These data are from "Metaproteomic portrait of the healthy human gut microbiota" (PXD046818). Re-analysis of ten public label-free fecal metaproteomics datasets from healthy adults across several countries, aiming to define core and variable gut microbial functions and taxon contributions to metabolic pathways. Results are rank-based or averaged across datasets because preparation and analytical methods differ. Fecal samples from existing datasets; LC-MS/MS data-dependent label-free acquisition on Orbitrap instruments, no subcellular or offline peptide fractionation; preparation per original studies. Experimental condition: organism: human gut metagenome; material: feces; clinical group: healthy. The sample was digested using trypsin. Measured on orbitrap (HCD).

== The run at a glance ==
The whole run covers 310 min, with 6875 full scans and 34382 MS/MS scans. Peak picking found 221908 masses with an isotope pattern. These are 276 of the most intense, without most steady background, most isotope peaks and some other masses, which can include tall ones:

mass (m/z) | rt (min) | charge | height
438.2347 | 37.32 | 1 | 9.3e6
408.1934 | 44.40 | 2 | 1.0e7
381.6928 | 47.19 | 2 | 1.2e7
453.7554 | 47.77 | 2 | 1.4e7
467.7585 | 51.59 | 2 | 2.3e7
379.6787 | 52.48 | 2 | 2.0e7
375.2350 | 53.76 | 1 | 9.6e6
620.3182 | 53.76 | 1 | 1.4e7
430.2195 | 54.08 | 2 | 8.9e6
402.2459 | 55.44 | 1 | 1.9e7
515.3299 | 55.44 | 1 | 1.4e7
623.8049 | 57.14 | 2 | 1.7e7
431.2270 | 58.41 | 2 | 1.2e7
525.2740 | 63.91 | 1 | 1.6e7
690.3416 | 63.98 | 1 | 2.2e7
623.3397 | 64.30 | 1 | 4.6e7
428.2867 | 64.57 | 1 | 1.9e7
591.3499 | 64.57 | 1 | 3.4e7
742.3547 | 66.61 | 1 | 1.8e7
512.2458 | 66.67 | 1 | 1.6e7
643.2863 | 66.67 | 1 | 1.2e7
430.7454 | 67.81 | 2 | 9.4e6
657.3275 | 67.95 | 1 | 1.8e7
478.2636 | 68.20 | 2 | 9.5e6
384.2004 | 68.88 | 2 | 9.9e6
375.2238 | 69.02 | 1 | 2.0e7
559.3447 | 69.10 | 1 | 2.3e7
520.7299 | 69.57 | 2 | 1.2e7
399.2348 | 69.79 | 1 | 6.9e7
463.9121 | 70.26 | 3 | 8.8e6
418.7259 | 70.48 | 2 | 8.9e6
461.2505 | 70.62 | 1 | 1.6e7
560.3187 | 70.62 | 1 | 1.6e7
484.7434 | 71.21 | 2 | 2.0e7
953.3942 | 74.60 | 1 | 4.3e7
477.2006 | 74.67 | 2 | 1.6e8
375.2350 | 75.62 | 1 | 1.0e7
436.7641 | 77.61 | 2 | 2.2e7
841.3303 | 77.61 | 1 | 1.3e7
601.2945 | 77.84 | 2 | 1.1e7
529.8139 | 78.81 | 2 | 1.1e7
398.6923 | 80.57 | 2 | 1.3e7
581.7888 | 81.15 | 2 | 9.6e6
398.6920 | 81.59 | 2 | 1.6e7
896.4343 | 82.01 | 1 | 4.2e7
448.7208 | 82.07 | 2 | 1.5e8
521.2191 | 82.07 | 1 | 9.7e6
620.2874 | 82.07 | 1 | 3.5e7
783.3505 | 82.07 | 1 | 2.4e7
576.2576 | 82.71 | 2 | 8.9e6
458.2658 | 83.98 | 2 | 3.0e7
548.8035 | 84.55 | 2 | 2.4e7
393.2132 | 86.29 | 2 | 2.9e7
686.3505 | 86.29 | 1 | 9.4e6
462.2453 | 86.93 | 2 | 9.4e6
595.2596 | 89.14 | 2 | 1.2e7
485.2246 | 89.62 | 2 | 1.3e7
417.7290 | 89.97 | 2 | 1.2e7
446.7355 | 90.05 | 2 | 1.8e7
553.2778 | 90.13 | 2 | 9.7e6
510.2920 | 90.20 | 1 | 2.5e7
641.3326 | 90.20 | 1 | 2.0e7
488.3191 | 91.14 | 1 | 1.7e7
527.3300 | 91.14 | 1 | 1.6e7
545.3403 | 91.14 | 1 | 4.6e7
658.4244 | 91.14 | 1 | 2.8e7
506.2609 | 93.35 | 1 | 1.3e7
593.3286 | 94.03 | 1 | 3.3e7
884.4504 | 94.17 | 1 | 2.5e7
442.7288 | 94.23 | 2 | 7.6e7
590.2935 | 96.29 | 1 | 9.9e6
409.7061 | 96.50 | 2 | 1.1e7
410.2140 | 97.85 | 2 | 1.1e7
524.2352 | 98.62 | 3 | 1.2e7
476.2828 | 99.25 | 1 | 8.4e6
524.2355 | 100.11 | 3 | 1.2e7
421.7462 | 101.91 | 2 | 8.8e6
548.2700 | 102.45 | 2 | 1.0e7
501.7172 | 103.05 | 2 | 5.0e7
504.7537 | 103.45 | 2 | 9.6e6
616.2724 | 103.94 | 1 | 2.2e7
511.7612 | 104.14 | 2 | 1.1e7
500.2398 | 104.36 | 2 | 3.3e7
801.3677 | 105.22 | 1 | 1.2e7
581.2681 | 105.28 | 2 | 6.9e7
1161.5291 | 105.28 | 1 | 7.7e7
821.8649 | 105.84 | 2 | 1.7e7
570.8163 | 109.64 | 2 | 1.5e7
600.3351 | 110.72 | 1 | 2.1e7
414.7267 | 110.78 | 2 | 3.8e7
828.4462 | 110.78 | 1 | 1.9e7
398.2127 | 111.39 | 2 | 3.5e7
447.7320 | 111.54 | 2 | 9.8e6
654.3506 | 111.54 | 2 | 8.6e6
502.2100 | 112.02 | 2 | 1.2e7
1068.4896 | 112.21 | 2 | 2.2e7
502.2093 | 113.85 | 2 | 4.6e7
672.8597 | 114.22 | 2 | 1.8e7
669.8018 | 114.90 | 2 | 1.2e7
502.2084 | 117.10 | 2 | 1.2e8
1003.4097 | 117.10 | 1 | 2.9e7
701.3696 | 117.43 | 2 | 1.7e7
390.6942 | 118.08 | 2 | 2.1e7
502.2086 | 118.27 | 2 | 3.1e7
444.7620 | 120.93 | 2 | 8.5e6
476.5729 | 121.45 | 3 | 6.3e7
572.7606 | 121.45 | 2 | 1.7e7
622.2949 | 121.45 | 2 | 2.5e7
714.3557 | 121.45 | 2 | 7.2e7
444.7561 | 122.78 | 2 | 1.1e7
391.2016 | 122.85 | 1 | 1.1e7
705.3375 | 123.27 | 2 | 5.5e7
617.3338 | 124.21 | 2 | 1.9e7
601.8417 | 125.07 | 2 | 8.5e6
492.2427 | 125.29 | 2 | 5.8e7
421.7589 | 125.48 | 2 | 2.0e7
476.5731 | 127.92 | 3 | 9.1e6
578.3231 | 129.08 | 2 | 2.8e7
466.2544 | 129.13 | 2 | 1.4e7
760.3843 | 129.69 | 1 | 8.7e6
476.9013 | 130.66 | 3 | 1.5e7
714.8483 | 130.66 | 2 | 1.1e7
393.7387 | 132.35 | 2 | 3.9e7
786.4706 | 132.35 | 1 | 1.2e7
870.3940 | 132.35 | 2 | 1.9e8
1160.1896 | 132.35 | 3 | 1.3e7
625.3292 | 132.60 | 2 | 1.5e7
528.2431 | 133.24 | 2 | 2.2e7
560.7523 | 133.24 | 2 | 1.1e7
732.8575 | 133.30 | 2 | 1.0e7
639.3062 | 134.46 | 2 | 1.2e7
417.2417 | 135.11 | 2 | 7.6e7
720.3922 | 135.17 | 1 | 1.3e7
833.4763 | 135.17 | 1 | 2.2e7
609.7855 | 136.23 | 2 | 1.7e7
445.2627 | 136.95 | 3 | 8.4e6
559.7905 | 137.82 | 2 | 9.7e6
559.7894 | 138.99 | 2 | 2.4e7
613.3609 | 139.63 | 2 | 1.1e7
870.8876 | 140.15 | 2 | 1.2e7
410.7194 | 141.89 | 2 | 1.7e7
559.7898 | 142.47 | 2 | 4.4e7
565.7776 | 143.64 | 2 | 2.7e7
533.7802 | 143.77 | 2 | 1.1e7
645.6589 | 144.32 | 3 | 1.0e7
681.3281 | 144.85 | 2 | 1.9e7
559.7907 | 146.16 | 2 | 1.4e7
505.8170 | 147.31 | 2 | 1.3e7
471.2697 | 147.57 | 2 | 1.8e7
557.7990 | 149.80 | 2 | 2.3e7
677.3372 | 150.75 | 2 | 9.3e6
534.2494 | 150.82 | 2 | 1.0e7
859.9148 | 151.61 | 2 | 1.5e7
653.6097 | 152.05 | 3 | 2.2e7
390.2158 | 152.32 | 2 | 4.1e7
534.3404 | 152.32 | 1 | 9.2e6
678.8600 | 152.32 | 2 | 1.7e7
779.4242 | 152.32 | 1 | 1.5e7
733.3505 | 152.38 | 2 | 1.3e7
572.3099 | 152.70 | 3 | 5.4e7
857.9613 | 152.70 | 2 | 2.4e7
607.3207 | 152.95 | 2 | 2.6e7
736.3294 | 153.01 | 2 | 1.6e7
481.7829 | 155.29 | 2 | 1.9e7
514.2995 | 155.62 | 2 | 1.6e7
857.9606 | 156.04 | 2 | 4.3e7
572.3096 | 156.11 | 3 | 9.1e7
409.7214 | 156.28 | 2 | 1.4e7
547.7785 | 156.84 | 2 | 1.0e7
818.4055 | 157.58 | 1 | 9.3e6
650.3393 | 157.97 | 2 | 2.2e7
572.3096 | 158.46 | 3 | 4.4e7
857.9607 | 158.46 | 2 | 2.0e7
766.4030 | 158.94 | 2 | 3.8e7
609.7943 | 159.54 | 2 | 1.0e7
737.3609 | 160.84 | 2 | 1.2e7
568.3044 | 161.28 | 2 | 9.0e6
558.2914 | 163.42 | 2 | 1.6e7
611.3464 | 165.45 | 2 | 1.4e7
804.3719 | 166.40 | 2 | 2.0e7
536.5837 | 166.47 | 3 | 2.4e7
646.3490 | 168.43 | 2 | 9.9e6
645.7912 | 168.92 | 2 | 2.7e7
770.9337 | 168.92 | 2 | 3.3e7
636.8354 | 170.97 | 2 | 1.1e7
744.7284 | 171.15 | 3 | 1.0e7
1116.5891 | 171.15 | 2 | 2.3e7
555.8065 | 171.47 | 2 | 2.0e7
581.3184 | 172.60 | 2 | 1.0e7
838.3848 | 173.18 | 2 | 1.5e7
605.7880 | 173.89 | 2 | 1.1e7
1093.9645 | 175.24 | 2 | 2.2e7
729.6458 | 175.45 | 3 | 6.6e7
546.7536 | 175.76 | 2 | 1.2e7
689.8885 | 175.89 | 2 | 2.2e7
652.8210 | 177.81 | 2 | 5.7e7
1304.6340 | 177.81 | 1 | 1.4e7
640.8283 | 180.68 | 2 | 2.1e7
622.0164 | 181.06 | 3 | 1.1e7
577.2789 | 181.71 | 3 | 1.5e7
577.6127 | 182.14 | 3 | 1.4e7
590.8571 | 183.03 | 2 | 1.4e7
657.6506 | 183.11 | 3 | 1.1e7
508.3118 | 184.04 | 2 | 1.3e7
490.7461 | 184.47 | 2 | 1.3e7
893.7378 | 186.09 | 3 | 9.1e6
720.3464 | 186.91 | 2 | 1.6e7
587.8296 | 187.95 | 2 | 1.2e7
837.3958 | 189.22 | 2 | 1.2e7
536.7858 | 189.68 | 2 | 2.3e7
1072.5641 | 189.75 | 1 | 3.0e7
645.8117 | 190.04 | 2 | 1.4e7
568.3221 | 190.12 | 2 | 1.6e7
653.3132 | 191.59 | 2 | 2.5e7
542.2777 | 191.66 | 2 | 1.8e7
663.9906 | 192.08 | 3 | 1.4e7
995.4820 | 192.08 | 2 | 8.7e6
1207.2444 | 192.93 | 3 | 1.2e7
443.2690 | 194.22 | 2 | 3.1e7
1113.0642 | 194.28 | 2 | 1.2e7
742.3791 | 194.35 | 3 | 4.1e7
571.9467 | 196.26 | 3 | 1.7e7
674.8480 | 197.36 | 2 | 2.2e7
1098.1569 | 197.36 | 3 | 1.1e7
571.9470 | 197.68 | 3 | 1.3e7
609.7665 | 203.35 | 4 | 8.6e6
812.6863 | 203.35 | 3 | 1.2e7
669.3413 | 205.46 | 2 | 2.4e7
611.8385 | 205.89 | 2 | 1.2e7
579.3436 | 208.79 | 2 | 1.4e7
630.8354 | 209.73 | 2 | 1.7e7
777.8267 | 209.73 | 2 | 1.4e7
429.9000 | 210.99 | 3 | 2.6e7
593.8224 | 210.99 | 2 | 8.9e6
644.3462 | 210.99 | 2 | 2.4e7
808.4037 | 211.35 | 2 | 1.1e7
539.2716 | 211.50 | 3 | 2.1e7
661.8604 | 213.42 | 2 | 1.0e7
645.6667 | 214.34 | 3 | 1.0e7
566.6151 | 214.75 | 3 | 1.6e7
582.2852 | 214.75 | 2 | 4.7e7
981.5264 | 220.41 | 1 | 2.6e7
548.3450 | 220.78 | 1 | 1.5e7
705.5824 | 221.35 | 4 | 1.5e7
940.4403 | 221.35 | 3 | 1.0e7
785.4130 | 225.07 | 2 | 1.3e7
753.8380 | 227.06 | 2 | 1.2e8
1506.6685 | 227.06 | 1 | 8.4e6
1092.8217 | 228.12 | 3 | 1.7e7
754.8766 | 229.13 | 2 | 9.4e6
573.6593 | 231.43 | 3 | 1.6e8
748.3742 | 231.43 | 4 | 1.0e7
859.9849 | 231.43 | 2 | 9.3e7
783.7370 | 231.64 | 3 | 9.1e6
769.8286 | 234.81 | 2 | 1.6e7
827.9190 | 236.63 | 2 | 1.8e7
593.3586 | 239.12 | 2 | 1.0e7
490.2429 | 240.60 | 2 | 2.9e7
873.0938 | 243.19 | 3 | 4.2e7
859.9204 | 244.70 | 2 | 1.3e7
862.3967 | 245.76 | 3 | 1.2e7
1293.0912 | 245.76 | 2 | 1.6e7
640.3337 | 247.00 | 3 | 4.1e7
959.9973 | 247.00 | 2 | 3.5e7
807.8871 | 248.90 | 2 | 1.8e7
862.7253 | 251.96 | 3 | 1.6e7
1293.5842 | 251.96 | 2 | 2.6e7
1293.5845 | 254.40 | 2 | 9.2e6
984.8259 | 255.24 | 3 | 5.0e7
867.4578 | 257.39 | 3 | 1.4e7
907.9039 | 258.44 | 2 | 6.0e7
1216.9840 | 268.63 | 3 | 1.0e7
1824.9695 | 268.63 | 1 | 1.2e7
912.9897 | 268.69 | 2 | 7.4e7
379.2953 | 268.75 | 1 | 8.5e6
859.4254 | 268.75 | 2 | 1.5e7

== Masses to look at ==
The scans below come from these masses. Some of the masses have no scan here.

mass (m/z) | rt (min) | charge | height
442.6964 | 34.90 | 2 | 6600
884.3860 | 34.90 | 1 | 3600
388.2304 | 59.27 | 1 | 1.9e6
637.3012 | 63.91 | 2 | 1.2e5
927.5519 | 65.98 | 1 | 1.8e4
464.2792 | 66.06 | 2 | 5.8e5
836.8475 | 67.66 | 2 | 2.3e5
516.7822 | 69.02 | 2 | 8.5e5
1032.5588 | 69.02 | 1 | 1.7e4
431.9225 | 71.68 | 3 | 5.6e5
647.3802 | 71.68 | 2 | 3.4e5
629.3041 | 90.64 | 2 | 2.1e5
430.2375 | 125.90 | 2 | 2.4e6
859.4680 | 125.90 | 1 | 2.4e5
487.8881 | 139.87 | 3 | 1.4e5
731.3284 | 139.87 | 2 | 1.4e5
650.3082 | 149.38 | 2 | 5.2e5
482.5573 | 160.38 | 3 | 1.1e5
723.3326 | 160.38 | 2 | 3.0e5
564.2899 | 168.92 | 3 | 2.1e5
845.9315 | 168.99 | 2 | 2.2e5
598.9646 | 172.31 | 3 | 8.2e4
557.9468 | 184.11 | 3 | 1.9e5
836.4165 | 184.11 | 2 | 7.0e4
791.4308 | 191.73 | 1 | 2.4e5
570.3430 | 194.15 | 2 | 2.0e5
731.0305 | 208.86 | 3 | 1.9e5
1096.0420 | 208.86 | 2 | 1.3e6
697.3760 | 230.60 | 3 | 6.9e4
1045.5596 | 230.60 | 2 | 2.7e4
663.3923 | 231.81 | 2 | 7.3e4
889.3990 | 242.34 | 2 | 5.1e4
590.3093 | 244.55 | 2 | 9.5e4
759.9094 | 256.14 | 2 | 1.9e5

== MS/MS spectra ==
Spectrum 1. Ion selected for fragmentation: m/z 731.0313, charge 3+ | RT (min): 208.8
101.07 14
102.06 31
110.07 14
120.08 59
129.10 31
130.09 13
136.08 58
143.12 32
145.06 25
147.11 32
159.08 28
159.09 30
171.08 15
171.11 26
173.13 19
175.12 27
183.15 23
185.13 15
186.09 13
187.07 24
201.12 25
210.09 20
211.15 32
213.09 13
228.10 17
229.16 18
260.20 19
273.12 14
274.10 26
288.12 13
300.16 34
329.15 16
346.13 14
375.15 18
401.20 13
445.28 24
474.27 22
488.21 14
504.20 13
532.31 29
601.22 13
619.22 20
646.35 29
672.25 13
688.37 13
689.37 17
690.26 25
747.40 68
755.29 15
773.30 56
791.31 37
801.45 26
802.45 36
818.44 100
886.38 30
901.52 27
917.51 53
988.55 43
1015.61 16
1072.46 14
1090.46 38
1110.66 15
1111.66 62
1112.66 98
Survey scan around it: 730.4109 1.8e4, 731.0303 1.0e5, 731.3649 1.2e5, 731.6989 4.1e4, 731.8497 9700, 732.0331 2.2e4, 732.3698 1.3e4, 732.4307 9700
Interpretation: SGETEDATIADIAVATNSGQIK
Match probability: 99%
Labelled peaks:
ion	m/z
y(8)+	818.44
y(7)+	747.40
b(8)-H2O+	773.30
y(9)+	917.51
y(10)+	988.55
b(11)+	1090.46
b(8)+	791.31
int. IAD	300.16
y(1)+	147.11
int. AV-CO	143.12
y(1)-H2O+	129.10
imm(E)	102.06
b(9)-H2O+	886.38
y(5)+	532.31
y(6)+	646.35
int. GE-CO	159.08
b(3)+	274.10
int. AV	171.11
b(7)+	690.26
b(2)+	145.06
y(4)+	445.28
int. GE	187.07
b(6)+	619.22
y(2)+	260.20
b(4)+	375.15
int. IA	185.13
int. TED	346.13
int. SGQ	273.12
b(11)-H2O+	1072.46
imm(Q)	101.07
int. GET	288.12
b(5)+	504.20
int. DATI	401.20
int. GQ	186.09
b(7)-H2O+	672.25
y(1)-NH3+	130.09
b(6)-H2O+	601.22

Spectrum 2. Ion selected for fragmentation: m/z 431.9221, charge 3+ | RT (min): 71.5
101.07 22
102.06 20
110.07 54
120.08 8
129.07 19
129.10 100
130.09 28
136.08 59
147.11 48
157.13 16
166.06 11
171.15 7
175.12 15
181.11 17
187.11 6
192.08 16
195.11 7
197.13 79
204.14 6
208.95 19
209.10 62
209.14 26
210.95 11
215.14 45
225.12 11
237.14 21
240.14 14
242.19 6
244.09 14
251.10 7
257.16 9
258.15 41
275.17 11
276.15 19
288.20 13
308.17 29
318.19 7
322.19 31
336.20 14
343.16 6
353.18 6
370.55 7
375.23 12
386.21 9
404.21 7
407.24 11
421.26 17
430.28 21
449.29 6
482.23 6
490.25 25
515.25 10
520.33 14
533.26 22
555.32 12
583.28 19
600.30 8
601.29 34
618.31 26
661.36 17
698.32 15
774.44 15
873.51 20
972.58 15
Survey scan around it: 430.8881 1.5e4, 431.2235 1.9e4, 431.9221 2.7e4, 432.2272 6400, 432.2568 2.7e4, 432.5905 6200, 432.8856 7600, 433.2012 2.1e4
Interpretation: IAHVVLKEEQK
Match probability: 99%
Labelled peaks:
ion	m/z
y(1)-H2O+	129.10
imm(H)	110.07
y(1)+	147.11
y(2)-NH3+	258.15
b(3)+	322.19
int. AHV	308.17
y(1)-NH3+	130.09
imm(Q)	101.07
y(4)+	533.26
imm(E)	102.06
y(7)+	873.51
b(4)+	421.26
y(5)+	661.36
a(2)+	157.13
y(8)+	972.58
y(6)+	774.44
b(5)+	520.33
int. HVV	336.20
y(9)++	555.32
int. AHVV	407.24
y(2)+	275.17
y(4)-H2O+	515.25
y(2)-H2O+	257.16
y(3)-H2O+	386.21
y(3)+	404.21
y(9)+++	370.55
int. HVVL	449.29

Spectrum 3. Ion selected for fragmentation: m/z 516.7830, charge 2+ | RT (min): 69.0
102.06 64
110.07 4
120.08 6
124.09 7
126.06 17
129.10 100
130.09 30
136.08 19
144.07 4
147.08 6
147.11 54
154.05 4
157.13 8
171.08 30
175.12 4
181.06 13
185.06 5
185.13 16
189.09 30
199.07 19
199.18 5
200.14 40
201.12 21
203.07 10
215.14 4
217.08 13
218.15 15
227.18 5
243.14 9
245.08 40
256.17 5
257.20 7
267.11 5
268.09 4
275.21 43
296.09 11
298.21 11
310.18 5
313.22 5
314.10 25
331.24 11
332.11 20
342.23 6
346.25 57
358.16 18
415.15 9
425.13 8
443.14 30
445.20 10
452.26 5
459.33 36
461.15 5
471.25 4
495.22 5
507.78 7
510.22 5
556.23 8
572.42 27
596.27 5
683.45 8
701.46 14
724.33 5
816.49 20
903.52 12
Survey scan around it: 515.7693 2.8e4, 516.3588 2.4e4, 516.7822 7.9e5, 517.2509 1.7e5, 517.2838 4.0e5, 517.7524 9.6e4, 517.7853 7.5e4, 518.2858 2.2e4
Interpretation: ESDELIAKK
Match probability: 99%
Labelled peaks:
ion	m/z
y(1)-H2O+	129.10
a(1)+	102.06
y(3)+	346.25
y(1)+	147.11
y(2)+	275.21
int. DE	245.08
int. AK	200.14
y(4)+	459.33
b(4)-H2O+	443.14
a(2)+	189.09
y(1)-NH3+	130.09
y(5)+	572.42
b(3)-H2O+	314.10
b(3)+	332.11
y(7)+	816.49
b(2)-H2O+	199.07
int. DEL	358.16
int. IA	185.13
y(6)+	701.46
b(2)+	217.08
y(8)+	903.52
int. LIA	298.21
int. SDEL	445.20
int. SD	203.07
int. EL	243.14
y(6)-H2O+	683.45
int. IA-CO	157.13
b(5)-H2O+	556.23
y(2)-H2O+	257.20
p-H2O++	507.78
y(6)-H2O++	342.23
y(8)++	452.26
int. LI-CO	199.18
int. LI	227.18
b(4)+	461.15
int. SD-H2O	185.06
int. IAK	313.22
int. EL-CO	215.14
int. DELI	471.25

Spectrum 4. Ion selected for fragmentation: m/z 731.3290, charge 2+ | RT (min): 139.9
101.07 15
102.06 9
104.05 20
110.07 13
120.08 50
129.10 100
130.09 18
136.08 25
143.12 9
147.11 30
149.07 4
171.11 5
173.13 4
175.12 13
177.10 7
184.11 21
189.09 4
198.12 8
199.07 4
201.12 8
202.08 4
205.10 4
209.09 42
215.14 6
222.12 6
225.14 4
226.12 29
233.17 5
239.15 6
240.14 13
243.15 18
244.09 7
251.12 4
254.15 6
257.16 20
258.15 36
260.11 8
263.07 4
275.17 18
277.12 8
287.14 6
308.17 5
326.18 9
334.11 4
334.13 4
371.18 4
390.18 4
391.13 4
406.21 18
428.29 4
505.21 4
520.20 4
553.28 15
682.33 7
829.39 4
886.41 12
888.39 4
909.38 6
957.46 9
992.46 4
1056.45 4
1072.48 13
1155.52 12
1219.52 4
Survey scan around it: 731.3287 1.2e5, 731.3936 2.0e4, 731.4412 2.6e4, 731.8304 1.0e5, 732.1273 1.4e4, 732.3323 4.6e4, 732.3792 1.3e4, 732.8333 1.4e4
Interpretation: NKM[Oxidation]DAGFEFMQK
Match probability: 99%
Labelled peaks:
ion	m/z
y(1)-H2O+	129.10
imm(F)	120.08
y(2)-NH3+	258.15
y(1)+	147.11
b(2)-NH3+	226.12
imm(M)	104.05
y(2)-H2O+	257.16
y(1)-NH3+	130.09
y(2)+	275.17
b(2)+	243.15
y(3)+	406.21
imm(Q)	101.07
y(4)+	553.28
y(9)+	1072.48
y(10)-CH4SO+	1155.52
y(7)+	886.41
imm(E)	102.06
y(8)+	957.46
b(3)-CH4SO+	326.18
int. FE	277.12
int. MQ	260.11
int. GF-CO	177.10
int. DAG	244.09
y(5)+	682.33
b(8)+	909.38
y(10)+	1219.52
int. GF	205.10
y(6)+	829.39
b(3)+	390.18
int. M[Oxidation]D	263.07
b(2)-H2O+	225.14
b(9)+	1056.45
int. M[Oxidation]DAG	391.13
b(4)+	505.21

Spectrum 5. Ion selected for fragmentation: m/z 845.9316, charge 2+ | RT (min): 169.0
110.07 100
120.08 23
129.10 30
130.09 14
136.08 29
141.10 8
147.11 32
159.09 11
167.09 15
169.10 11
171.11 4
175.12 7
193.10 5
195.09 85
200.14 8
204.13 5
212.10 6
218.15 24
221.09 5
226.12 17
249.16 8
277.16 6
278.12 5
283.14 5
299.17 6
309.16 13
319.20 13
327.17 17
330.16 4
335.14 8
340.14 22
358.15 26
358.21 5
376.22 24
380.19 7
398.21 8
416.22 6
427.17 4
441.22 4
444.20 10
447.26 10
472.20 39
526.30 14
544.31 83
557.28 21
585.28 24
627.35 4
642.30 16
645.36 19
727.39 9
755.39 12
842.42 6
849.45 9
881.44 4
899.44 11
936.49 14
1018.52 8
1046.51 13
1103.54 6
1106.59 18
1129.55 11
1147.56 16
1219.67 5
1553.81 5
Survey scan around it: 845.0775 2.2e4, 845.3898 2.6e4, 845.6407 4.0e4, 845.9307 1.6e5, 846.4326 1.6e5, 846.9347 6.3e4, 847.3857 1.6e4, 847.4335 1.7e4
Interpretation: HGYNIGLSGFTPAGTAK
Match probability: 99%
Labelled peaks:
ion	m/z
imm(H)	110.07
b(2)+	195.09
y(6)+	544.31
b(4)+	472.20
y(1)+	147.11
y(1)-H2O+	129.10
imm(Y)	136.08
b(3)+	358.15
y(2)+	218.15
y(4)+	376.22
b(5)+	585.28
imm(F)	120.08
b(3)-H2O+	340.14
a(5)+	557.28
y(7)+	645.36
y(12)+	1106.59
int. PAG	226.12
int. TPAG	327.17
b(11)+	1147.56
b(6)+	642.30
a(2)+	167.09
y(10)+	936.49
y(1)-NH3+	130.09
y(6)-H2O+	526.30
y(3)+	319.20
b(10)+	1046.51
b(7)+	755.39
b(9)+	899.44
b(11)-H2O+	1129.55
int. PA	169.10
y(5)+	447.26
a(4)+	444.20
y(9)+	849.45
a(7)+	727.39
y(2)-H2O+	200.14
int. GYN	335.14
int. PAGTA	398.21
int. PA-CO	141.10
a(10)+	1018.52
b(8)+	842.42
y(9)-H2O++	416.22
int. GY-CO	193.10
int. GY	221.09
y(4)-H2O+	358.21
int. YN	278.12
y(13)+	1219.67
y(16)+	1553.81
y(7)-H2O+	627.35
a(3)+	330.16
int. IG	171.11
b(9)-H2O++	441.22

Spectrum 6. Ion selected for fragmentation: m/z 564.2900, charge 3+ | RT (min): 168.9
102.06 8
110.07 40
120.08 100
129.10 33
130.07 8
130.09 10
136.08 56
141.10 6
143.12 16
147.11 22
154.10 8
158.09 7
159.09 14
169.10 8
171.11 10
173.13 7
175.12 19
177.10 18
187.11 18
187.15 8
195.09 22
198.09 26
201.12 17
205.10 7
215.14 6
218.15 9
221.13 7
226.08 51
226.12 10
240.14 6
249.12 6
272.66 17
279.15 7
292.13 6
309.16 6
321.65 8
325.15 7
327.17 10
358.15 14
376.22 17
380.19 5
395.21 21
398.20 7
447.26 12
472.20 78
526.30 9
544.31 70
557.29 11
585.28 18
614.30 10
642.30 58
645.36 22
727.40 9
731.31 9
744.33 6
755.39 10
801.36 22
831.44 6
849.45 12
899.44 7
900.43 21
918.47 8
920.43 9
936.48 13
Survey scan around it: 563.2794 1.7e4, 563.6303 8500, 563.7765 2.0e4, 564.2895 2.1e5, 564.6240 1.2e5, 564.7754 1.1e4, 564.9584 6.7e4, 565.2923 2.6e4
The same neutral mass as scan 5, in a different charge state and at about the same time. Recurring here: that scan's y(1)+, y(2)+, y(4)+, y(5)+, y(6)+, y(7)+, y(9)+ and y(10)+.
Interpretation: HGYNIGLSGFTPAGTAK
Match probability: 99%
Labelled peaks:
ion	m/z
imm(F)	120.08
b(4)+	472.20
y(6)+	544.31
b(6)+	642.30
imm(Y)	136.08
imm(H)	110.07
y(1)-H2O+	129.10
y(1)+	147.11
y(7)+	645.36
b(2)+	195.09
int. GF-CO	177.10
b(5)+	585.28
y(2)-NH3+	201.12
y(6)++	272.66
y(4)+	376.22
int. IG-CO	143.12
b(3)+	358.15
y(10)+	936.48
y(5)+	447.26
y(9)+	849.45
a(5)+	557.29
int. IG	171.11
a(6)+	614.30
y(1)-NH3+	130.09
int. TPAG	327.17
b(7)+	755.39
int. PAG	226.12
y(6)-H2O+	526.30
y(2)+	218.15
b(6)++	321.65
y(10)-H2O+	918.47
int. PA	169.10
int. GF	205.10
int. PAGTA	398.20
int. FT-CO	221.13
b(9)+	899.44
int. PA-CO	141.10
int. SGF	292.13
y(9)-H2O+	831.44
int. FT	249.12

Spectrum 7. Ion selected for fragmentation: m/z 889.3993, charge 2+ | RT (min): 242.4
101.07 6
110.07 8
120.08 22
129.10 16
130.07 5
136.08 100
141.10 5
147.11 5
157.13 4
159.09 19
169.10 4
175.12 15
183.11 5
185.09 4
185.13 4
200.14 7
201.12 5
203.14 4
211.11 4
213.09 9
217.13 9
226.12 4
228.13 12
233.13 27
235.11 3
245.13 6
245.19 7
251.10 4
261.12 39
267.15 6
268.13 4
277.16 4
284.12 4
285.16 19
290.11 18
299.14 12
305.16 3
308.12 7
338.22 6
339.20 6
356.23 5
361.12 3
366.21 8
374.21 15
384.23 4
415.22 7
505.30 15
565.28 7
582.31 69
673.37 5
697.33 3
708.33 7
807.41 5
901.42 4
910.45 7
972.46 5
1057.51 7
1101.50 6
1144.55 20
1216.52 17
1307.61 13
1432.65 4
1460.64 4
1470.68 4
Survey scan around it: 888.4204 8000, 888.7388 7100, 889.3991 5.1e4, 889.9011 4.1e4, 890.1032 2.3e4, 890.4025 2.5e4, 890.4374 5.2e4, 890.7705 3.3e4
Interpretation: GSYYYSFNVDPYFR
Match probability: 99%
Labelled peaks:
ion	m/z
imm(Y)	136.08
y(4)+	582.31
int. PY	261.12
int. PY-CO	233.13
imm(F)	120.08
y(9)+	1144.55
b(3)-H2O+	290.11
y(1)+	175.12
y(10)+	1307.61
int. DP	213.09
b(3)+	308.12
y(7)+	910.45
y(4)-NH3+	565.28
y(8)+	1057.51
y(11)+	1470.68
int. DP-CO	185.09
int. SY	251.10
y(2)-NH3+	305.16
int. SF	235.11
y(5)+	697.33

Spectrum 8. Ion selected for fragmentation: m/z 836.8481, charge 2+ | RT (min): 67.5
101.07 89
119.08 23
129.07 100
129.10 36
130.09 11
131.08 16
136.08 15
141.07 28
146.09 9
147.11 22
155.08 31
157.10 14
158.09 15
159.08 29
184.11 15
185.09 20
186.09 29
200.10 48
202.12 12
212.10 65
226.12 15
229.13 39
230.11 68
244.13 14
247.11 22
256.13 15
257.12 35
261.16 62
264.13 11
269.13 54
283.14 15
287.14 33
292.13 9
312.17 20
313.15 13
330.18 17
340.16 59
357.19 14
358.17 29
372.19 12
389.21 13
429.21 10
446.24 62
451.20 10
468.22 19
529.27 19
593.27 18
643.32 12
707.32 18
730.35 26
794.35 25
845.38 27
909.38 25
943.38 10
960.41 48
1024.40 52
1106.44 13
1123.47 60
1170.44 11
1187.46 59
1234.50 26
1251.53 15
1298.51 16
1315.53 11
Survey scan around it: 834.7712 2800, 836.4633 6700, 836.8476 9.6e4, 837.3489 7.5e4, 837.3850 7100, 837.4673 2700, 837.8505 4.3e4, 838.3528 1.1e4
Interpretation: GAAGTQYDDSNM[Oxidation]GQNK
Match probability: 99%
Labelled peaks:
ion	m/z
b(2)+	129.07
a(2)+	101.07
int. TQ	230.11
int. TQ-H2O	212.10
y(4)+	446.24
y(2)+	261.16
y(10)-CH4SO+	1123.47
b(5)-H2O+	340.16
y(10)+	1187.46
int. GTQ-H2O	269.13
y(9)+	1024.40
b(3)+	200.10
y(9)-CH4SO+	960.41
a(4)+	229.13
y(1)-H2O+	129.10
b(4)+	257.12
int. GTQ	287.14
int. GT	159.08
int. GQ	186.09
b(5)+	358.17
int. GT-H2O	141.07
y(8)-CH4SO+	845.38
y(7)-CH4SO+	730.35
y(8)+	909.38
y(7)+	794.35
y(1)+	147.11
y(5)-CH4SO+	529.27
b(6)-H2O+	468.22
y(6)+	707.32
y(5)+	593.27
a(5)+	330.18
y(11)-NH3+	1298.51
int. GT-CO	131.08
y(11)-CH4SO+	1251.53
int. GQ-CO	158.09
imm(Y)	136.08
y(2)-NH3+	244.13
y(3)+	389.21
int. TQ-CO	202.12
y(6)-CH4SO+	643.32
y(3)-NH3+	372.19
y(11)+	1315.53
y(10)-NH3+	1170.44
y(1)-NH3+	130.09
int. QY-CO	264.13
y(4)-NH3+	429.21
int. QY	292.13

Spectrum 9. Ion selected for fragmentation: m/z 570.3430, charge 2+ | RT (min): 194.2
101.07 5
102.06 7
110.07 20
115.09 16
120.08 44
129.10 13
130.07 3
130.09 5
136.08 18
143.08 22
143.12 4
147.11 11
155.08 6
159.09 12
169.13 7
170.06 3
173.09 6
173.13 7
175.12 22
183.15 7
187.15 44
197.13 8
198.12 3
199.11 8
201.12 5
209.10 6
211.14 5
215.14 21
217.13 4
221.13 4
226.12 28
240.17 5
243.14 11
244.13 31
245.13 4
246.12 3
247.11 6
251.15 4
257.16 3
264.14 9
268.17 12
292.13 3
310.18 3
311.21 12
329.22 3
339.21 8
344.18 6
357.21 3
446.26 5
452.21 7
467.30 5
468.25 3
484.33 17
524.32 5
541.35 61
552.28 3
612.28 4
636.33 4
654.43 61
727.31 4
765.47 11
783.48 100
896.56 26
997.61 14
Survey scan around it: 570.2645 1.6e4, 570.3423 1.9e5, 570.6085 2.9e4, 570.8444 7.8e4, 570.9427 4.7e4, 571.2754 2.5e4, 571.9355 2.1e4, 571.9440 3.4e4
Interpretation: AATIELGPLVR
Match probability: 99%
Labelled peaks:
ion	m/z
y(7)+	783.48
y(5)+	541.35
y(6)+	654.43
int. TI-CO	187.15
b(3)+	244.13
b(3)-H2O+	226.12
y(8)+	896.56
y(1)+	175.12
b(2)+	143.08
int. TI	215.14
y(4)+	484.33
a(2)+	115.09
y(9)+	997.61
int. LGP	268.17
int. IE	243.14
y(7)-H2O+	765.47
int. TI-H2O	197.13
b(4)-H2O+	339.21
imm(E)	102.06
int. PL-CO	183.15
int. TIE	344.18
int. GP	155.08
int. AT	173.09
y(4)-NH3+	467.30
y(5)-NH3+	524.32
int. PL	211.14
y(2)-NH3+	257.16
b(5)-H2O+	468.25
b(4)+	357.21
a(4)+	329.22

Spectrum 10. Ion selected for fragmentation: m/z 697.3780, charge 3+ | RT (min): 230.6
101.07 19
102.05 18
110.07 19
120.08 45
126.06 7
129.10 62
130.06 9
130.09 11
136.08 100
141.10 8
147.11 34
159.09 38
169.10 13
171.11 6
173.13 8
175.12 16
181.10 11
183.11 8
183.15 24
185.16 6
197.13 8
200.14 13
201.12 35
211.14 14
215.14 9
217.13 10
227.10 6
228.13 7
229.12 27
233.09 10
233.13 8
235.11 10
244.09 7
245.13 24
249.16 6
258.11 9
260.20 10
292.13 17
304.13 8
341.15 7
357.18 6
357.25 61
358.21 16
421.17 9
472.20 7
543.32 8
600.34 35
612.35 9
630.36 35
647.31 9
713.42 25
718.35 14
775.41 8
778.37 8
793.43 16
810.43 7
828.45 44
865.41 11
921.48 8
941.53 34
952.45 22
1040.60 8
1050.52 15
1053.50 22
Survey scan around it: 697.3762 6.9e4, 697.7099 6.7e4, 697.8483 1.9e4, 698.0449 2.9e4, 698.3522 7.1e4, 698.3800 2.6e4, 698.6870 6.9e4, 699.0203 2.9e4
Interpretation: GSKPFIYQEVIDLGGEPIK
Match probability: 99%
Labelled peaks:
ion	m/z
imm(Y)	136.08
y(1)-H2O+	129.10
y(3)+	357.25
imm(F)	120.08
y(8)+	828.45
y(6)+	600.34
int. EV-CO	201.12
b(6)+	630.36
y(9)+	941.53
y(1)+	147.11
int. EV	229.12
y(7)+	713.42
int. PI-CO	183.15
int. PF	245.13
imm(Q)	101.07
imm(E)	102.05
int. YQ	292.13
int. PFI	358.21
b(7)+	793.43
b(9)+	1050.52
int. PI	211.14
y(1)-NH3+	130.09
y(2)+	260.20
int. PF-CO	217.13
int. QE	258.11
b(6)-H2O+	612.35
int. YQE	421.17
y(5)+	543.32
b(7)-H2O+	775.41
y(10)+	1040.60
int. PFIYQE	778.37
b(8)+	921.48
int. LGG	228.13
int. GGEP	341.15
int. GGE	244.09
y(8)-H2O+	810.43
int. EP	227.10
int. QEV	357.18
int. LG	171.11

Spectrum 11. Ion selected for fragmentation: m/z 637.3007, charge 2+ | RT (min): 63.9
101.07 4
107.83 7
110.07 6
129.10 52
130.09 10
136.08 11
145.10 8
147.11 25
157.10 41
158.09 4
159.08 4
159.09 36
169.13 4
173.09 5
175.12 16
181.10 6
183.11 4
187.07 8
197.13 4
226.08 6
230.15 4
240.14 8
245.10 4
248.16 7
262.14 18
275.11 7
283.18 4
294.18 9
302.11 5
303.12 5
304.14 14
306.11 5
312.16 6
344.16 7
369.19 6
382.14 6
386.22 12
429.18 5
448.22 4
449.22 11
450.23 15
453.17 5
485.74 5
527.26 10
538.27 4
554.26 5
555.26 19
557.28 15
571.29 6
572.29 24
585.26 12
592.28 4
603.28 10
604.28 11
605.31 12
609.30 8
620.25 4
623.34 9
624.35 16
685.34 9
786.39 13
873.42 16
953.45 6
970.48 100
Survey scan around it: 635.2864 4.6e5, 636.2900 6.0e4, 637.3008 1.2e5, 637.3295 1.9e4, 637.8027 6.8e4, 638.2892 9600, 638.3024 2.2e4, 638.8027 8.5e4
Interpretation: GVM[Oxidation]PSTQGNPNR
Match probability: 99%
Labelled peaks:
ion	m/z
y(9)+	970.48
a(2)+	129.10
b(2)+	157.10
y(1)+	175.12
y(8)+	873.42
y(5)+	557.28
b(3)+	304.14
y(7)+	786.39
p-CH4SO++	605.31
y(3)+	386.22
int. PSTQGN	585.26
y(6)+	685.34
b(3)-CH4SO+	240.14
y(9)-NH3+	953.45
y(3)-NH3+	369.19
y(9)++	485.74
y(1)-NH3+	158.09
int. M[Oxidation]P	245.10
imm(Q)	101.07

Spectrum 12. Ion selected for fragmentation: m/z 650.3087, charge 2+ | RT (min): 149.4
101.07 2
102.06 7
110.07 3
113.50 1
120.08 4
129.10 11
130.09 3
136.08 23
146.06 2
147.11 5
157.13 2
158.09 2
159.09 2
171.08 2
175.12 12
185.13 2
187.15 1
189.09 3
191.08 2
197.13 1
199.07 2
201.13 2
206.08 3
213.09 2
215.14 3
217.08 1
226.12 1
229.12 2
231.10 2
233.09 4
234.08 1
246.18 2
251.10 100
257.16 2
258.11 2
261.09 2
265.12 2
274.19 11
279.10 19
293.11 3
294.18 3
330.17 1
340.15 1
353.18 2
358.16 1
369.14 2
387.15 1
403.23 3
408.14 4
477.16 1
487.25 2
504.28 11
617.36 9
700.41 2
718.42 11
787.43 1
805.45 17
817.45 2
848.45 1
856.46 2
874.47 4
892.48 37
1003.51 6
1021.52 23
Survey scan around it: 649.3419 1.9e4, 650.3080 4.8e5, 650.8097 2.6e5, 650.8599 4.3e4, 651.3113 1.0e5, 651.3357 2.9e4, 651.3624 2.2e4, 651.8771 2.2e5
Interpretation: DYESSTLTEVR
Match probability: 99%
Labelled peaks:
ion	m/z
a(2)+	251.10
y(8)+	892.48
y(9)+	1021.52
imm(Y)	136.08
b(2)+	279.10
y(7)+	805.45
y(1)+	175.12
y(2)+	274.19
y(4)+	504.28
y(6)+	718.42
y(5)+	617.36
imm(E)	102.06
y(9)-H2O+	1003.51
b(3)+	408.14
y(8)-H2O+	874.47
y(3)+	403.23
int. TL	215.14
int. YE	293.11
int. ST	189.09
y(2)-NH3+	257.16
int. ES-H2O	199.07
int. TE	231.10
int. YE-CO	265.12
y(1)-NH3+	158.09
int. ST-H2O	171.08
int. EV	229.12
y(4)-NH3+	487.25
int. TE-H2O	213.09
b(2)-H2O+	261.09
int. EV-CO	201.13
int. TL-CO	187.15
int. TL-H2O	197.13
b(4)-H2O+	477.16
int. TEV	330.17
y(7)-H2O+	787.43
int. ES	217.08

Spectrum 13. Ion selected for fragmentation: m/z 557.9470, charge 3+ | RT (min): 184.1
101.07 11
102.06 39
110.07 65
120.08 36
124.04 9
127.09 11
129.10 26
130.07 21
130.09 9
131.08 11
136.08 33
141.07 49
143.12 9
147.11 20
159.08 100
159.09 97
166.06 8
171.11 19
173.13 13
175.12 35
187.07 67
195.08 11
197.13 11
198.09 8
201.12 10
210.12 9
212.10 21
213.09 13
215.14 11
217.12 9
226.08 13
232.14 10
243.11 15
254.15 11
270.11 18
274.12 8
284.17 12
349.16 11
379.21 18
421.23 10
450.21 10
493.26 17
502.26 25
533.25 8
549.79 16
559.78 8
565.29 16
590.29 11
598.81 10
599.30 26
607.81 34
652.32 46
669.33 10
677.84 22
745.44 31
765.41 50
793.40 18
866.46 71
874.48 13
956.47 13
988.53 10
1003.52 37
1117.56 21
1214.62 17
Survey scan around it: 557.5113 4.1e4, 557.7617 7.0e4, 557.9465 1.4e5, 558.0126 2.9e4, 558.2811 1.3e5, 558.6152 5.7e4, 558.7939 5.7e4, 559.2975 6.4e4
Interpretation: GEIGTPNHTLSWFGR
Match probability: 99%
Labelled peaks:
ion	m/z
a(2)+	159.08
imm(W)	159.09
y(7)+	866.46
b(2)+	187.07
imm(H)	110.07
y(6)+	765.41
y(5)+	652.32
imm(E)	102.06
y(8)+	1003.52
imm(F)	120.08
y(1)+	175.12
y(10)++	607.81
y(10)-NH3++	599.30
y(8)++	502.26
y(12)-H2O++	677.84
int. PN	212.10
y(9)+	1117.56
int. IG	171.11
y(3)+	379.21
y(8)-H2O++	493.26
y(10)+	1214.62
y(4)+	565.29
int. LS-CO	173.13
int. TL	215.14
int. TL-H2O	197.13
int. PNH	349.16
y(2)+	232.14
int. LS	201.12
y(10)-H2O++	598.81
int. TPNH	450.21
int. IG-CO	143.12
int. SW	274.12

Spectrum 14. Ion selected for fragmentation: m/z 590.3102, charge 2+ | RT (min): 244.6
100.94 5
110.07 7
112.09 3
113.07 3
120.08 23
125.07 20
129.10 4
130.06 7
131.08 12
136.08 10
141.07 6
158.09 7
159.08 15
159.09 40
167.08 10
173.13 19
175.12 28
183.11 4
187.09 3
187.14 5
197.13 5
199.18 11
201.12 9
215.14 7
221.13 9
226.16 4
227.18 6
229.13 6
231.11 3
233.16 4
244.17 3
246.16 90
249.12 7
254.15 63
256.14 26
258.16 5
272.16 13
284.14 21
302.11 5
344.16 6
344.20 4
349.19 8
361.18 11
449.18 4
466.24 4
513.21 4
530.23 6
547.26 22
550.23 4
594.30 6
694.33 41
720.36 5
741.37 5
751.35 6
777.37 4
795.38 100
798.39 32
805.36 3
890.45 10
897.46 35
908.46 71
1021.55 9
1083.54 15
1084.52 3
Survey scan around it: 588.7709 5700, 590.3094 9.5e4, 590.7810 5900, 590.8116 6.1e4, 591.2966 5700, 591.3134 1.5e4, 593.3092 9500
Interpretation: ASILTFWDAR
Match probability: 99%
Labelled peaks:
ion	m/z
y(6)+	795.38
y(2)+	246.16
y(7)+	908.46
b(3)-H2O+	254.15
y(5)+	694.33
imm(W)	159.09
y(1)+	175.12
imm(F)	120.08
y(4)+	547.26
int. SI-CO	173.13
b(2)+	159.08
b(3)+	272.16
a(2)+	131.08
int. IL-CO	199.18
y(3)+	361.18
y(7)-H2O+	890.45
int. SI	201.12
y(8)+	1021.55
int. TF-CO	221.13
y(1)-NH3+	158.09
int. LT	215.14
int. TF	249.12
y(3)-NH3+	344.16
y(4)-NH3+	530.23
b(2)-H2O+	141.07
y(2)-NH3+	229.13
int. IL	227.18
int. WD	302.11
int. LT-H2O	197.13
int. LT-CO	187.14
int. FWD	449.18
y(6)-H2O+	777.37
int. SI-H2O	183.11
int. TFWD	550.23
imm(R-NH3)	112.09
a(3)+	244.17
int. TF-H2O	231.11

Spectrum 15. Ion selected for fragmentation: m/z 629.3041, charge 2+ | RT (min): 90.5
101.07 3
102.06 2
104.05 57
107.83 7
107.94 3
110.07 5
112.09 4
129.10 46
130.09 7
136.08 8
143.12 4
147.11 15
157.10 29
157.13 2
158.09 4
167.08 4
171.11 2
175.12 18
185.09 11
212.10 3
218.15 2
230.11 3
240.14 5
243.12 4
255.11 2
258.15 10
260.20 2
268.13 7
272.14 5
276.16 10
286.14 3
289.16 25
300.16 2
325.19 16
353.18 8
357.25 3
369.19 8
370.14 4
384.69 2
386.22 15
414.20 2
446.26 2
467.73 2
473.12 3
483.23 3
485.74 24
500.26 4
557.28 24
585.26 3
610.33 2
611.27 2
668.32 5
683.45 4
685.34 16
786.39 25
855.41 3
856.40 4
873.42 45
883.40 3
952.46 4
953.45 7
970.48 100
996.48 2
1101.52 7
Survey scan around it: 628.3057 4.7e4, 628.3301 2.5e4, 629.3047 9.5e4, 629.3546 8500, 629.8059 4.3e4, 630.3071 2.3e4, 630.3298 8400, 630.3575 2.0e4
Compared with scan 11, this peptide measures about 15.99 Da lighter. The peaks in common include that scan's y(1)+, y(3)+, y(5)+, y(6)+, y(7)+, y(8)+, y(9)+ and y(9)++.
Interpretation: GVMPSTQGNPNR
Match probability: 99%
Labelled peaks:
ion	m/z
y(9)+	970.48
imm(M)	104.05
a(2)+	129.10
y(8)+	873.42
b(2)+	157.10
y(7)+	786.39
y(2)+	289.16
y(9)++	485.74
y(5)+	557.28
y(1)+	175.12
y(6)+	685.34
y(3)+	386.22
int. PS	185.09
y(3)-NH3+	369.19
int. PST-H2O	268.13
y(9)-NH3+	953.45
y(10)+	1101.52
y(2)-NH3+	272.14
y(6)-NH3+	668.32
int. PS-H2O	167.08
y(9)-H2O+	952.46
y(8)-NH3+	856.40
y(4)+	500.26
imm(R-NH3)	112.09
y(1)-NH3+	158.09
int. NP	212.10
y(8)-H2O+	855.41
int. PST	286.14
int. PSTQGN	585.26
int. TQ	230.11
y(4)-NH3+	483.23
imm(Q)	101.07
int. PSTQ	414.20
y(7)-H2O++	384.69

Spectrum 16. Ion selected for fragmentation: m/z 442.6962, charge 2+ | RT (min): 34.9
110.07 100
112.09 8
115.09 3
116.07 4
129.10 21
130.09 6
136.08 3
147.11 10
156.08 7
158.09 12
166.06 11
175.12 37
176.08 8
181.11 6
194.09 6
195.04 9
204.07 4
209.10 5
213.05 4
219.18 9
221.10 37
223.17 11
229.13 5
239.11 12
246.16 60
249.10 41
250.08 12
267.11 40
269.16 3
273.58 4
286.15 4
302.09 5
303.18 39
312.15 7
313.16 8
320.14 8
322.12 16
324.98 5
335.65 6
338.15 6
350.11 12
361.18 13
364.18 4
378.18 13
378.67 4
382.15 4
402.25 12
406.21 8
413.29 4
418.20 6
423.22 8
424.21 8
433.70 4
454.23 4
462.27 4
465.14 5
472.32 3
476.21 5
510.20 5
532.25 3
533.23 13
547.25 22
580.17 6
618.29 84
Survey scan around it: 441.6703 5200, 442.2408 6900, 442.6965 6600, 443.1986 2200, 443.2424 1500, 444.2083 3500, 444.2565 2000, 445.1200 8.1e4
Interpretation: EHAADDAR
Match probability: 99%
Labelled peaks:
ion	m/z
imm(H)	110.07
y(6)+	618.29
y(2)+	246.16
b(2)-H2O+	249.10
b(2)+	267.11
y(1)+	175.12
y(5)+	547.25
y(3)+	361.18
y(7)++	378.18
a(2)+	239.11
y(1)-NH3+	158.09
imm(R-NH3)	112.09
b(3)-H2O+	320.14
int. HA-CO	181.11
b(3)+	338.15
y(4)+	476.21
y(2)-NH3+	229.13
int. HA	209.10

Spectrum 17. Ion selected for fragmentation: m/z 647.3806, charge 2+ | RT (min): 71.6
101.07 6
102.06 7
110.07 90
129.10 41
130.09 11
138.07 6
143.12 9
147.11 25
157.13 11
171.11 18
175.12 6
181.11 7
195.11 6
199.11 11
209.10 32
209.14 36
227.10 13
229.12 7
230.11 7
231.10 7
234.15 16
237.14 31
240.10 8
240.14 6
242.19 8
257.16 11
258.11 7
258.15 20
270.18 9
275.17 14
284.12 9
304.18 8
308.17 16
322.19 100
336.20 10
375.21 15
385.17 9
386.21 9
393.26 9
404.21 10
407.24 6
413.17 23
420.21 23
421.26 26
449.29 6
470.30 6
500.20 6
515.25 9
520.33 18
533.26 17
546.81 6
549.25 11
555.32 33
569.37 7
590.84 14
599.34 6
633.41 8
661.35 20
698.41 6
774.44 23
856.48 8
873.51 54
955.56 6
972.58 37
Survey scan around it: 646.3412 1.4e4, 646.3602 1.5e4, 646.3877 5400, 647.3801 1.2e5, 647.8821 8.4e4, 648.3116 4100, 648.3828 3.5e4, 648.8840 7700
The same neutral mass as scan 2, at another charge and at about the same time. Recurring here: scan 2's y(2)+, y(3)+, y(4)+, y(5)+, y(6)+, y(7)+, y(8)+ and y(9)++.
Interpretation: IAHVVLKEEQK
Match probability: 99%
Labelled peaks:
ion	m/z
b(3)+	322.19
imm(H)	110.07
y(7)+	873.51
y(1)-H2O+	129.10
y(8)+	972.58
int. HV-CO	209.14
y(9)++	555.32
int. AH	209.10
int. HV	237.14
b(4)+	421.26
y(1)+	147.11
y(6)+	774.44
y(2)-NH3+	258.15
y(5)+	661.35
b(5)+	520.33
y(4)+	533.26
int. AHV	308.17
y(2)+	275.17
y(10)++	590.84
y(2)-H2O+	257.16
y(1)-NH3+	130.09
a(2)+	157.13
y(3)+	404.21
int. HVV	336.20
a(4)+	393.26
y(4)-H2O+	515.25
y(3)-H2O+	386.21
y(7)-NH3+	856.48
b(6)+	633.41
int. LK	242.19
b(3)-H2O+	304.18
int. EQ-H2O	240.10
imm(E)	102.06
int. EQ-CO	230.11
int. AH-CO	181.11
int. EQ	258.11
imm(Q)	101.07
y(9)-NH3++	546.81
int. VLKE	470.30
int. HVVL	449.29
int. AHVV	407.24

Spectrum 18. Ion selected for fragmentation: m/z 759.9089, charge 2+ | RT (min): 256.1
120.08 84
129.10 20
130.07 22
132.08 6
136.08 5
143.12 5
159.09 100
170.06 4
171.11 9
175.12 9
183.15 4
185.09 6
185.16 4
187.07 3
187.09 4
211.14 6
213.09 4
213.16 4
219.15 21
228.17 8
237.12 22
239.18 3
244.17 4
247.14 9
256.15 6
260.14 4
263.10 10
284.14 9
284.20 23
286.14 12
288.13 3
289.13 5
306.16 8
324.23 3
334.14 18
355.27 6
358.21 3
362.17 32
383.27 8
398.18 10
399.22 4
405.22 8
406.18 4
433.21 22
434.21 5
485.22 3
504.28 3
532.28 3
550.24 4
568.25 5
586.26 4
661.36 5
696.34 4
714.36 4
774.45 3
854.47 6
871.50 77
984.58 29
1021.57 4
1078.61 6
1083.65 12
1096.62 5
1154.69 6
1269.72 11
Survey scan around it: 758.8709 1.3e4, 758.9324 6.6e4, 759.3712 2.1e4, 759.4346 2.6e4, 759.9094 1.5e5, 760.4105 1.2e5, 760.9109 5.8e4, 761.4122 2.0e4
Interpretation: LGIVKPWNSTWFA
Match probability: 65%
Could also be: another sequence or form - 35%
Labelled peaks:
ion	m/z
imm(W)	159.09
imm(F)	120.08
b(3)+	284.20
y(2)+	237.12
int. PWN	398.18
b(2)+	171.11
b(4)+	383.27
b(10)-H2O+	1078.61
a(4)+	355.27
a(2)+	143.12
b(10)+	1096.62
int. PWNST	586.26
int. PWNS	485.22

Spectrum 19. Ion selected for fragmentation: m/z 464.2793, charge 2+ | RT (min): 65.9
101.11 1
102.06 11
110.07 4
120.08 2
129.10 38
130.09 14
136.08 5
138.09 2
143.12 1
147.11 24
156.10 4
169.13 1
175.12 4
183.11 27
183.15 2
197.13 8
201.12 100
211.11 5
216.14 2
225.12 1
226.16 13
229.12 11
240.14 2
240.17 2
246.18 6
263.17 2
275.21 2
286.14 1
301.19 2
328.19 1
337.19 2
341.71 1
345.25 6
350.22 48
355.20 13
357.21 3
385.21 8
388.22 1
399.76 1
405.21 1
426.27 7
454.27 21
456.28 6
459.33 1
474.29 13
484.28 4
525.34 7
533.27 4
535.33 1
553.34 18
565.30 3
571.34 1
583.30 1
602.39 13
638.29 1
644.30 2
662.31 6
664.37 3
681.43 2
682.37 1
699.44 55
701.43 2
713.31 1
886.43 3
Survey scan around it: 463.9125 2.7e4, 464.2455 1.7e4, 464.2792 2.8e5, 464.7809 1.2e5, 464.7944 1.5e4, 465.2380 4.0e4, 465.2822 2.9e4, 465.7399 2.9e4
Interpretation: EVKPLDVK
Match probability: 99%
Labelled peaks:
ion	m/z
a(2)+	201.12
y(6)+	699.44
y(6)++	350.22
y(1)-H2O+	129.10
y(1)+	147.11
b(4)+	454.27
y(5)-H2O+	553.34
y(1)-NH3+	130.09
y(4)+	474.29
int. KP	226.16
a(1)+	102.06
b(2)+	229.12
a(4)+	426.27
y(2)+	246.18
y(4)-H2O+	456.28
b(2)-H2O+	211.11
b(3)+	357.21
b(6)-H2O+	664.37
y(6)-H2O+	681.43
y(5)+	571.34
imm(K)	101.11
int. LDV	328.19
y(6)-NH3++	341.71
y(7)++	399.76

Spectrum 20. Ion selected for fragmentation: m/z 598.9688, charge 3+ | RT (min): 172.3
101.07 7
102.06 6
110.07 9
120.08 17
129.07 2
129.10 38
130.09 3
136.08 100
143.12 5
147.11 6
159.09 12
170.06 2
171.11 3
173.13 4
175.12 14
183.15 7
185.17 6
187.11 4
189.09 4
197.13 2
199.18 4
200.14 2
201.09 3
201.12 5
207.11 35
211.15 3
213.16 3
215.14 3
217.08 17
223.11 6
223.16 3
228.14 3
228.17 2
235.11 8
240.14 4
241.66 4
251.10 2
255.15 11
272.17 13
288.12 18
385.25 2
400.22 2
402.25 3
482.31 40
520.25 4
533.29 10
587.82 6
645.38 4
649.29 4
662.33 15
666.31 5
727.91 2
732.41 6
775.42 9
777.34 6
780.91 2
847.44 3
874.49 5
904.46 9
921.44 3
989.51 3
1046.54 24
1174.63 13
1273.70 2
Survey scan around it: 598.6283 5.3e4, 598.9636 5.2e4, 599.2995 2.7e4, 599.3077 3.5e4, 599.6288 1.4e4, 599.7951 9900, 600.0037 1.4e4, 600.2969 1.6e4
Interpretation: AYSEAVKGDVLEMNIR
Match probability: 90%
Labelled peaks:
ion	m/z
imm(Y)	136.08
a(2)+	207.11
y(9)+	1046.54
int. SEA	288.12
int. SE	217.08
y(5)+	662.33
y(1)+	175.12
y(10)+	1174.63
y(4)+	533.29
y(6)+	775.42
b(2)+	235.11
imm(E)	102.06
int. VL-CO	185.17
y(10)++	587.82
int. YS-CO	223.11
y(7)+	874.49
int. AV-CO	143.12
int. SE-CO	189.09
int. VL	213.16
y(8)+	989.51
int. NI	228.14
int. AV	171.11
b(9)+	921.44
int. EA	201.09
y(3)+	402.25
int. YS	251.10
y(14)++	780.91
int. NI-CO	200.14
y(11)+	1273.70
int. VKGD	400.22
int. VK	228.17

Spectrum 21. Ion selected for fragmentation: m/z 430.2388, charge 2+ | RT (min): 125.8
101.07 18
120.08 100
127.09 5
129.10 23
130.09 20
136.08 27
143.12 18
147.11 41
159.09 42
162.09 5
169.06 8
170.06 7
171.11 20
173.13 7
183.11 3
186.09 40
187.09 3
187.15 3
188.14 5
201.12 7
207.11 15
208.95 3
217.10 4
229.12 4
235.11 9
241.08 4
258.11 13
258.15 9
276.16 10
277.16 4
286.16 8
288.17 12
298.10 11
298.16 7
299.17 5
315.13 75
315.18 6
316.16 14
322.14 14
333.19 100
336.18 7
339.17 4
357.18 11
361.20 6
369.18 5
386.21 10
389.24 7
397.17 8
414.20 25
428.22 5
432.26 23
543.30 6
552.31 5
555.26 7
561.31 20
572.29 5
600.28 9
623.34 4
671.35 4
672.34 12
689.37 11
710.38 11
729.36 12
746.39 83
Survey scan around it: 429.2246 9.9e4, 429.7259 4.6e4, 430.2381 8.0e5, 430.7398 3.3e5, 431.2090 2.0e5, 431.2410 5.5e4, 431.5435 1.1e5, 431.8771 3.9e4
Interpretation: LGQEVWK
Match probability: 99%
Labelled peaks:
ion	m/z
y(2)+	333.19
y(6)+	746.39
int. GQE	315.13
imm(W)	159.09
y(1)+	147.11
int. GQ	186.09
int. GQEV	414.20
y(3)+	432.26
y(1)-H2O+	129.10
b(2)+	171.11
y(1)-NH3+	130.09
y(4)+	561.31
imm(Q)	101.07
a(2)+	143.12
y(2)-NH3+	316.16
int. QE	258.11
y(5)-NH3+	672.34
y(6)-NH3+	729.36
int. QEV	357.18
y(5)+	689.37
int. VW	286.16
y(5)-H2O++	336.18
int. EV-CO	201.12
y(2)-H2O+	315.18
y(4)-H2O+	543.30
b(3)+	299.17
b(4)+	428.22
int. QEV-H2O	339.17
y(5)-H2O+	671.35
int. EV	229.12

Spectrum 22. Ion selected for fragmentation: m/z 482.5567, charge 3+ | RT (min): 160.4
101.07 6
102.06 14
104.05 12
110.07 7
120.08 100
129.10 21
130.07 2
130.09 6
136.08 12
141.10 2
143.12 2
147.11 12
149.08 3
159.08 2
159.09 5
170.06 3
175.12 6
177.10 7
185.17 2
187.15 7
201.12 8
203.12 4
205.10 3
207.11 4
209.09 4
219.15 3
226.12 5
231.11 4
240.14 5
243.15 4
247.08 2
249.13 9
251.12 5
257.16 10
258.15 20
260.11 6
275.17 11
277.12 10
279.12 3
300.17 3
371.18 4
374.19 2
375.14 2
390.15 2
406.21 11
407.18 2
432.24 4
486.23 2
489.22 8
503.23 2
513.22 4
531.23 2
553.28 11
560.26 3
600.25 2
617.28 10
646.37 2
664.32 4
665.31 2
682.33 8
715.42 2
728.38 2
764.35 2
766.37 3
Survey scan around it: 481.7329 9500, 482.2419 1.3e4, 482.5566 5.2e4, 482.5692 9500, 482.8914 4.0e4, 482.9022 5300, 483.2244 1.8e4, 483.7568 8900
Against scan 4, the neutral mass is about 16.00 Da lighter. Shared peaks include that scan's b(2)+, y(1)+, y(2)+, y(3)+, y(4)+ and y(5)+. Shifted by that mass: scan 4's b(3)+ to 374.19, b(4)+ to 489.22.
Interpretation: NKMDAGFEFMQK
Match probability: 99%
Labelled peaks:
ion	m/z
imm(F)	120.08
y(1)-H2O+	129.10
y(2)-NH3+	258.15
imm(E)	102.06
imm(M)	104.05
y(1)+	147.11
y(3)+	406.21
y(4)+	553.28
y(2)+	275.17
int. FE	277.12
b(6)+	617.28
y(2)-H2O+	257.16
int. FE-CO	249.13
y(5)+	682.33
b(4)+	489.22
int. GF-CO	177.10
y(1)-NH3+	130.09
imm(Q)	101.07
int. MQ	260.11
int. FM-CO	251.12
b(2)-NH3+	226.12
b(2)+	243.15
y(5)-H2O+	664.32
int. GF	205.10
int. FM	279.12
int. MDAG	375.14
int. MD	247.08
b(7)+	764.35
b(3)+	374.19
b(6)-NH3+	600.25

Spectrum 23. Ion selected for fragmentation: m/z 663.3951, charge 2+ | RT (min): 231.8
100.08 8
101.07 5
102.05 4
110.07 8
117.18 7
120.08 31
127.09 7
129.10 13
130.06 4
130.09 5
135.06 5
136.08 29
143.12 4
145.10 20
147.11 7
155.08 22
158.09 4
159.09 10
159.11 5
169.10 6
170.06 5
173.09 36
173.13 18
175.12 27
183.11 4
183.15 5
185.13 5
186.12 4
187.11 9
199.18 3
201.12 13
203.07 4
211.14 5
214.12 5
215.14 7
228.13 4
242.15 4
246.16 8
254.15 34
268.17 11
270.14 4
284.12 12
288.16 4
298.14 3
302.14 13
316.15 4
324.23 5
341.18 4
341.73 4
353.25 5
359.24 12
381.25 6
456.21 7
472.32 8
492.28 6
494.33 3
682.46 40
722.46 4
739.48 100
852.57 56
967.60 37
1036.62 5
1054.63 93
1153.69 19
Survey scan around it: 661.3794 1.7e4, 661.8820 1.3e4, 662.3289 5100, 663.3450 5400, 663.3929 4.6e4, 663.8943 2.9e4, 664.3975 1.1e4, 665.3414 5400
Interpretation: ATVSDLGPLLLAR
Match probability: 99%
Labelled peaks:
ion	m/z
y(7)+	739.48
y(10)+	1054.63
y(8)+	852.57
y(6)+	682.46
y(9)+	967.60
b(2)+	173.09
b(3)-H2O+	254.15
y(1)+	175.12
b(2)-H2O+	155.08
a(2)+	145.10
y(11)+	1153.69
int. TV-CO	173.13
int. TV	201.12
int. VSD	302.14
int. VSD-H2O	284.12
y(3)+	359.24
int. LGP	268.17
int. VS	187.11
y(2)+	246.16
y(4)+	472.32
b(5)-H2O+	456.21
int. LGPL	381.25
int. VS-H2O	169.10
int. PL	211.14
int. VS-CO	159.11
int. PLL	324.23
int. PL-CO	183.15
y(10)-H2O+	1036.62
int. LA	185.13
y(7)-NH3+	722.46
int. SDL	316.15
b(4)-H2O+	341.18
y(6)++	341.73
y(1)-NH3+	158.09
int. TVS	288.16
int. SD	203.07
int. TVS-H2O	270.14
int. TV-H2O	183.11
int. SDL-H2O	298.14

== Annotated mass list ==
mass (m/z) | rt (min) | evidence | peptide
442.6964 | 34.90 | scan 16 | EHAADDAR
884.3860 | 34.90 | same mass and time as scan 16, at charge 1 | EHAADDAR
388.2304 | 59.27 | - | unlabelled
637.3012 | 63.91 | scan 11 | GVM[Oxidation]PSTQGNPNR
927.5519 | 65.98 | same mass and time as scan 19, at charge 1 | EVKPLDVK
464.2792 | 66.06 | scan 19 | EVKPLDVK
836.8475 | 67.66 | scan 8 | GAAGTQYDDSNM[Oxidation]GQNK
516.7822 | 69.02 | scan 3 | ESDELIAKK
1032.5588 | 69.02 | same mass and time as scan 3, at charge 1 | ESDELIAKK
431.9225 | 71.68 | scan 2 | IAHVVLKEEQK
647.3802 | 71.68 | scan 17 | IAHVVLKEEQK
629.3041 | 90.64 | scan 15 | GVMPSTQGNPNR
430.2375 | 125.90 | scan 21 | LGQEVWK
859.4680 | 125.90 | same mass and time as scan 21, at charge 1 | LGQEVWK
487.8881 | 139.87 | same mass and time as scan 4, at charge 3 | NKM[Oxidation]DAGFEFMQK
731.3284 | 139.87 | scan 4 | NKM[Oxidation]DAGFEFMQK
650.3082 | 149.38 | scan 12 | DYESSTLTEVR
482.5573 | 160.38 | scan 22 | NKMDAGFEFMQK
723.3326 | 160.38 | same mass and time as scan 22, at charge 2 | NKMDAGFEFMQK
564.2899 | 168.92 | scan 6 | HGYNIGLSGFTPAGTAK
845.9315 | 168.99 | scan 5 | HGYNIGLSGFTPAGTAK
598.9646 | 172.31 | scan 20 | AYSEAVKGDVLEMNIR
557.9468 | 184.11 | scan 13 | GEIGTPNHTLSWFGR
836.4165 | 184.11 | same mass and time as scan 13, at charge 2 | GEIGTPNHTLSWFGR
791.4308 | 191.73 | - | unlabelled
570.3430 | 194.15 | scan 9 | AATIELGPLVR
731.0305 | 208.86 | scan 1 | SGETEDATIADIAVATNSGQIK
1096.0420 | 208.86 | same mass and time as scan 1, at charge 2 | SGETEDATIADIAVATNSGQIK
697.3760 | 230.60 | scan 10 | GSKPFIYQEVIDLGGEPIK
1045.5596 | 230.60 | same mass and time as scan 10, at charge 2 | GSKPFIYQEVIDLGGEPIK
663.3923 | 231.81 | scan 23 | ATVSDLGPLLLAR
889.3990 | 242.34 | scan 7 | GSYYYSFNVDPYFR
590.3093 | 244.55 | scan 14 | ASILTFWDAR
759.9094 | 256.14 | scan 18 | LGIVKPWNSTWFA (uncertain)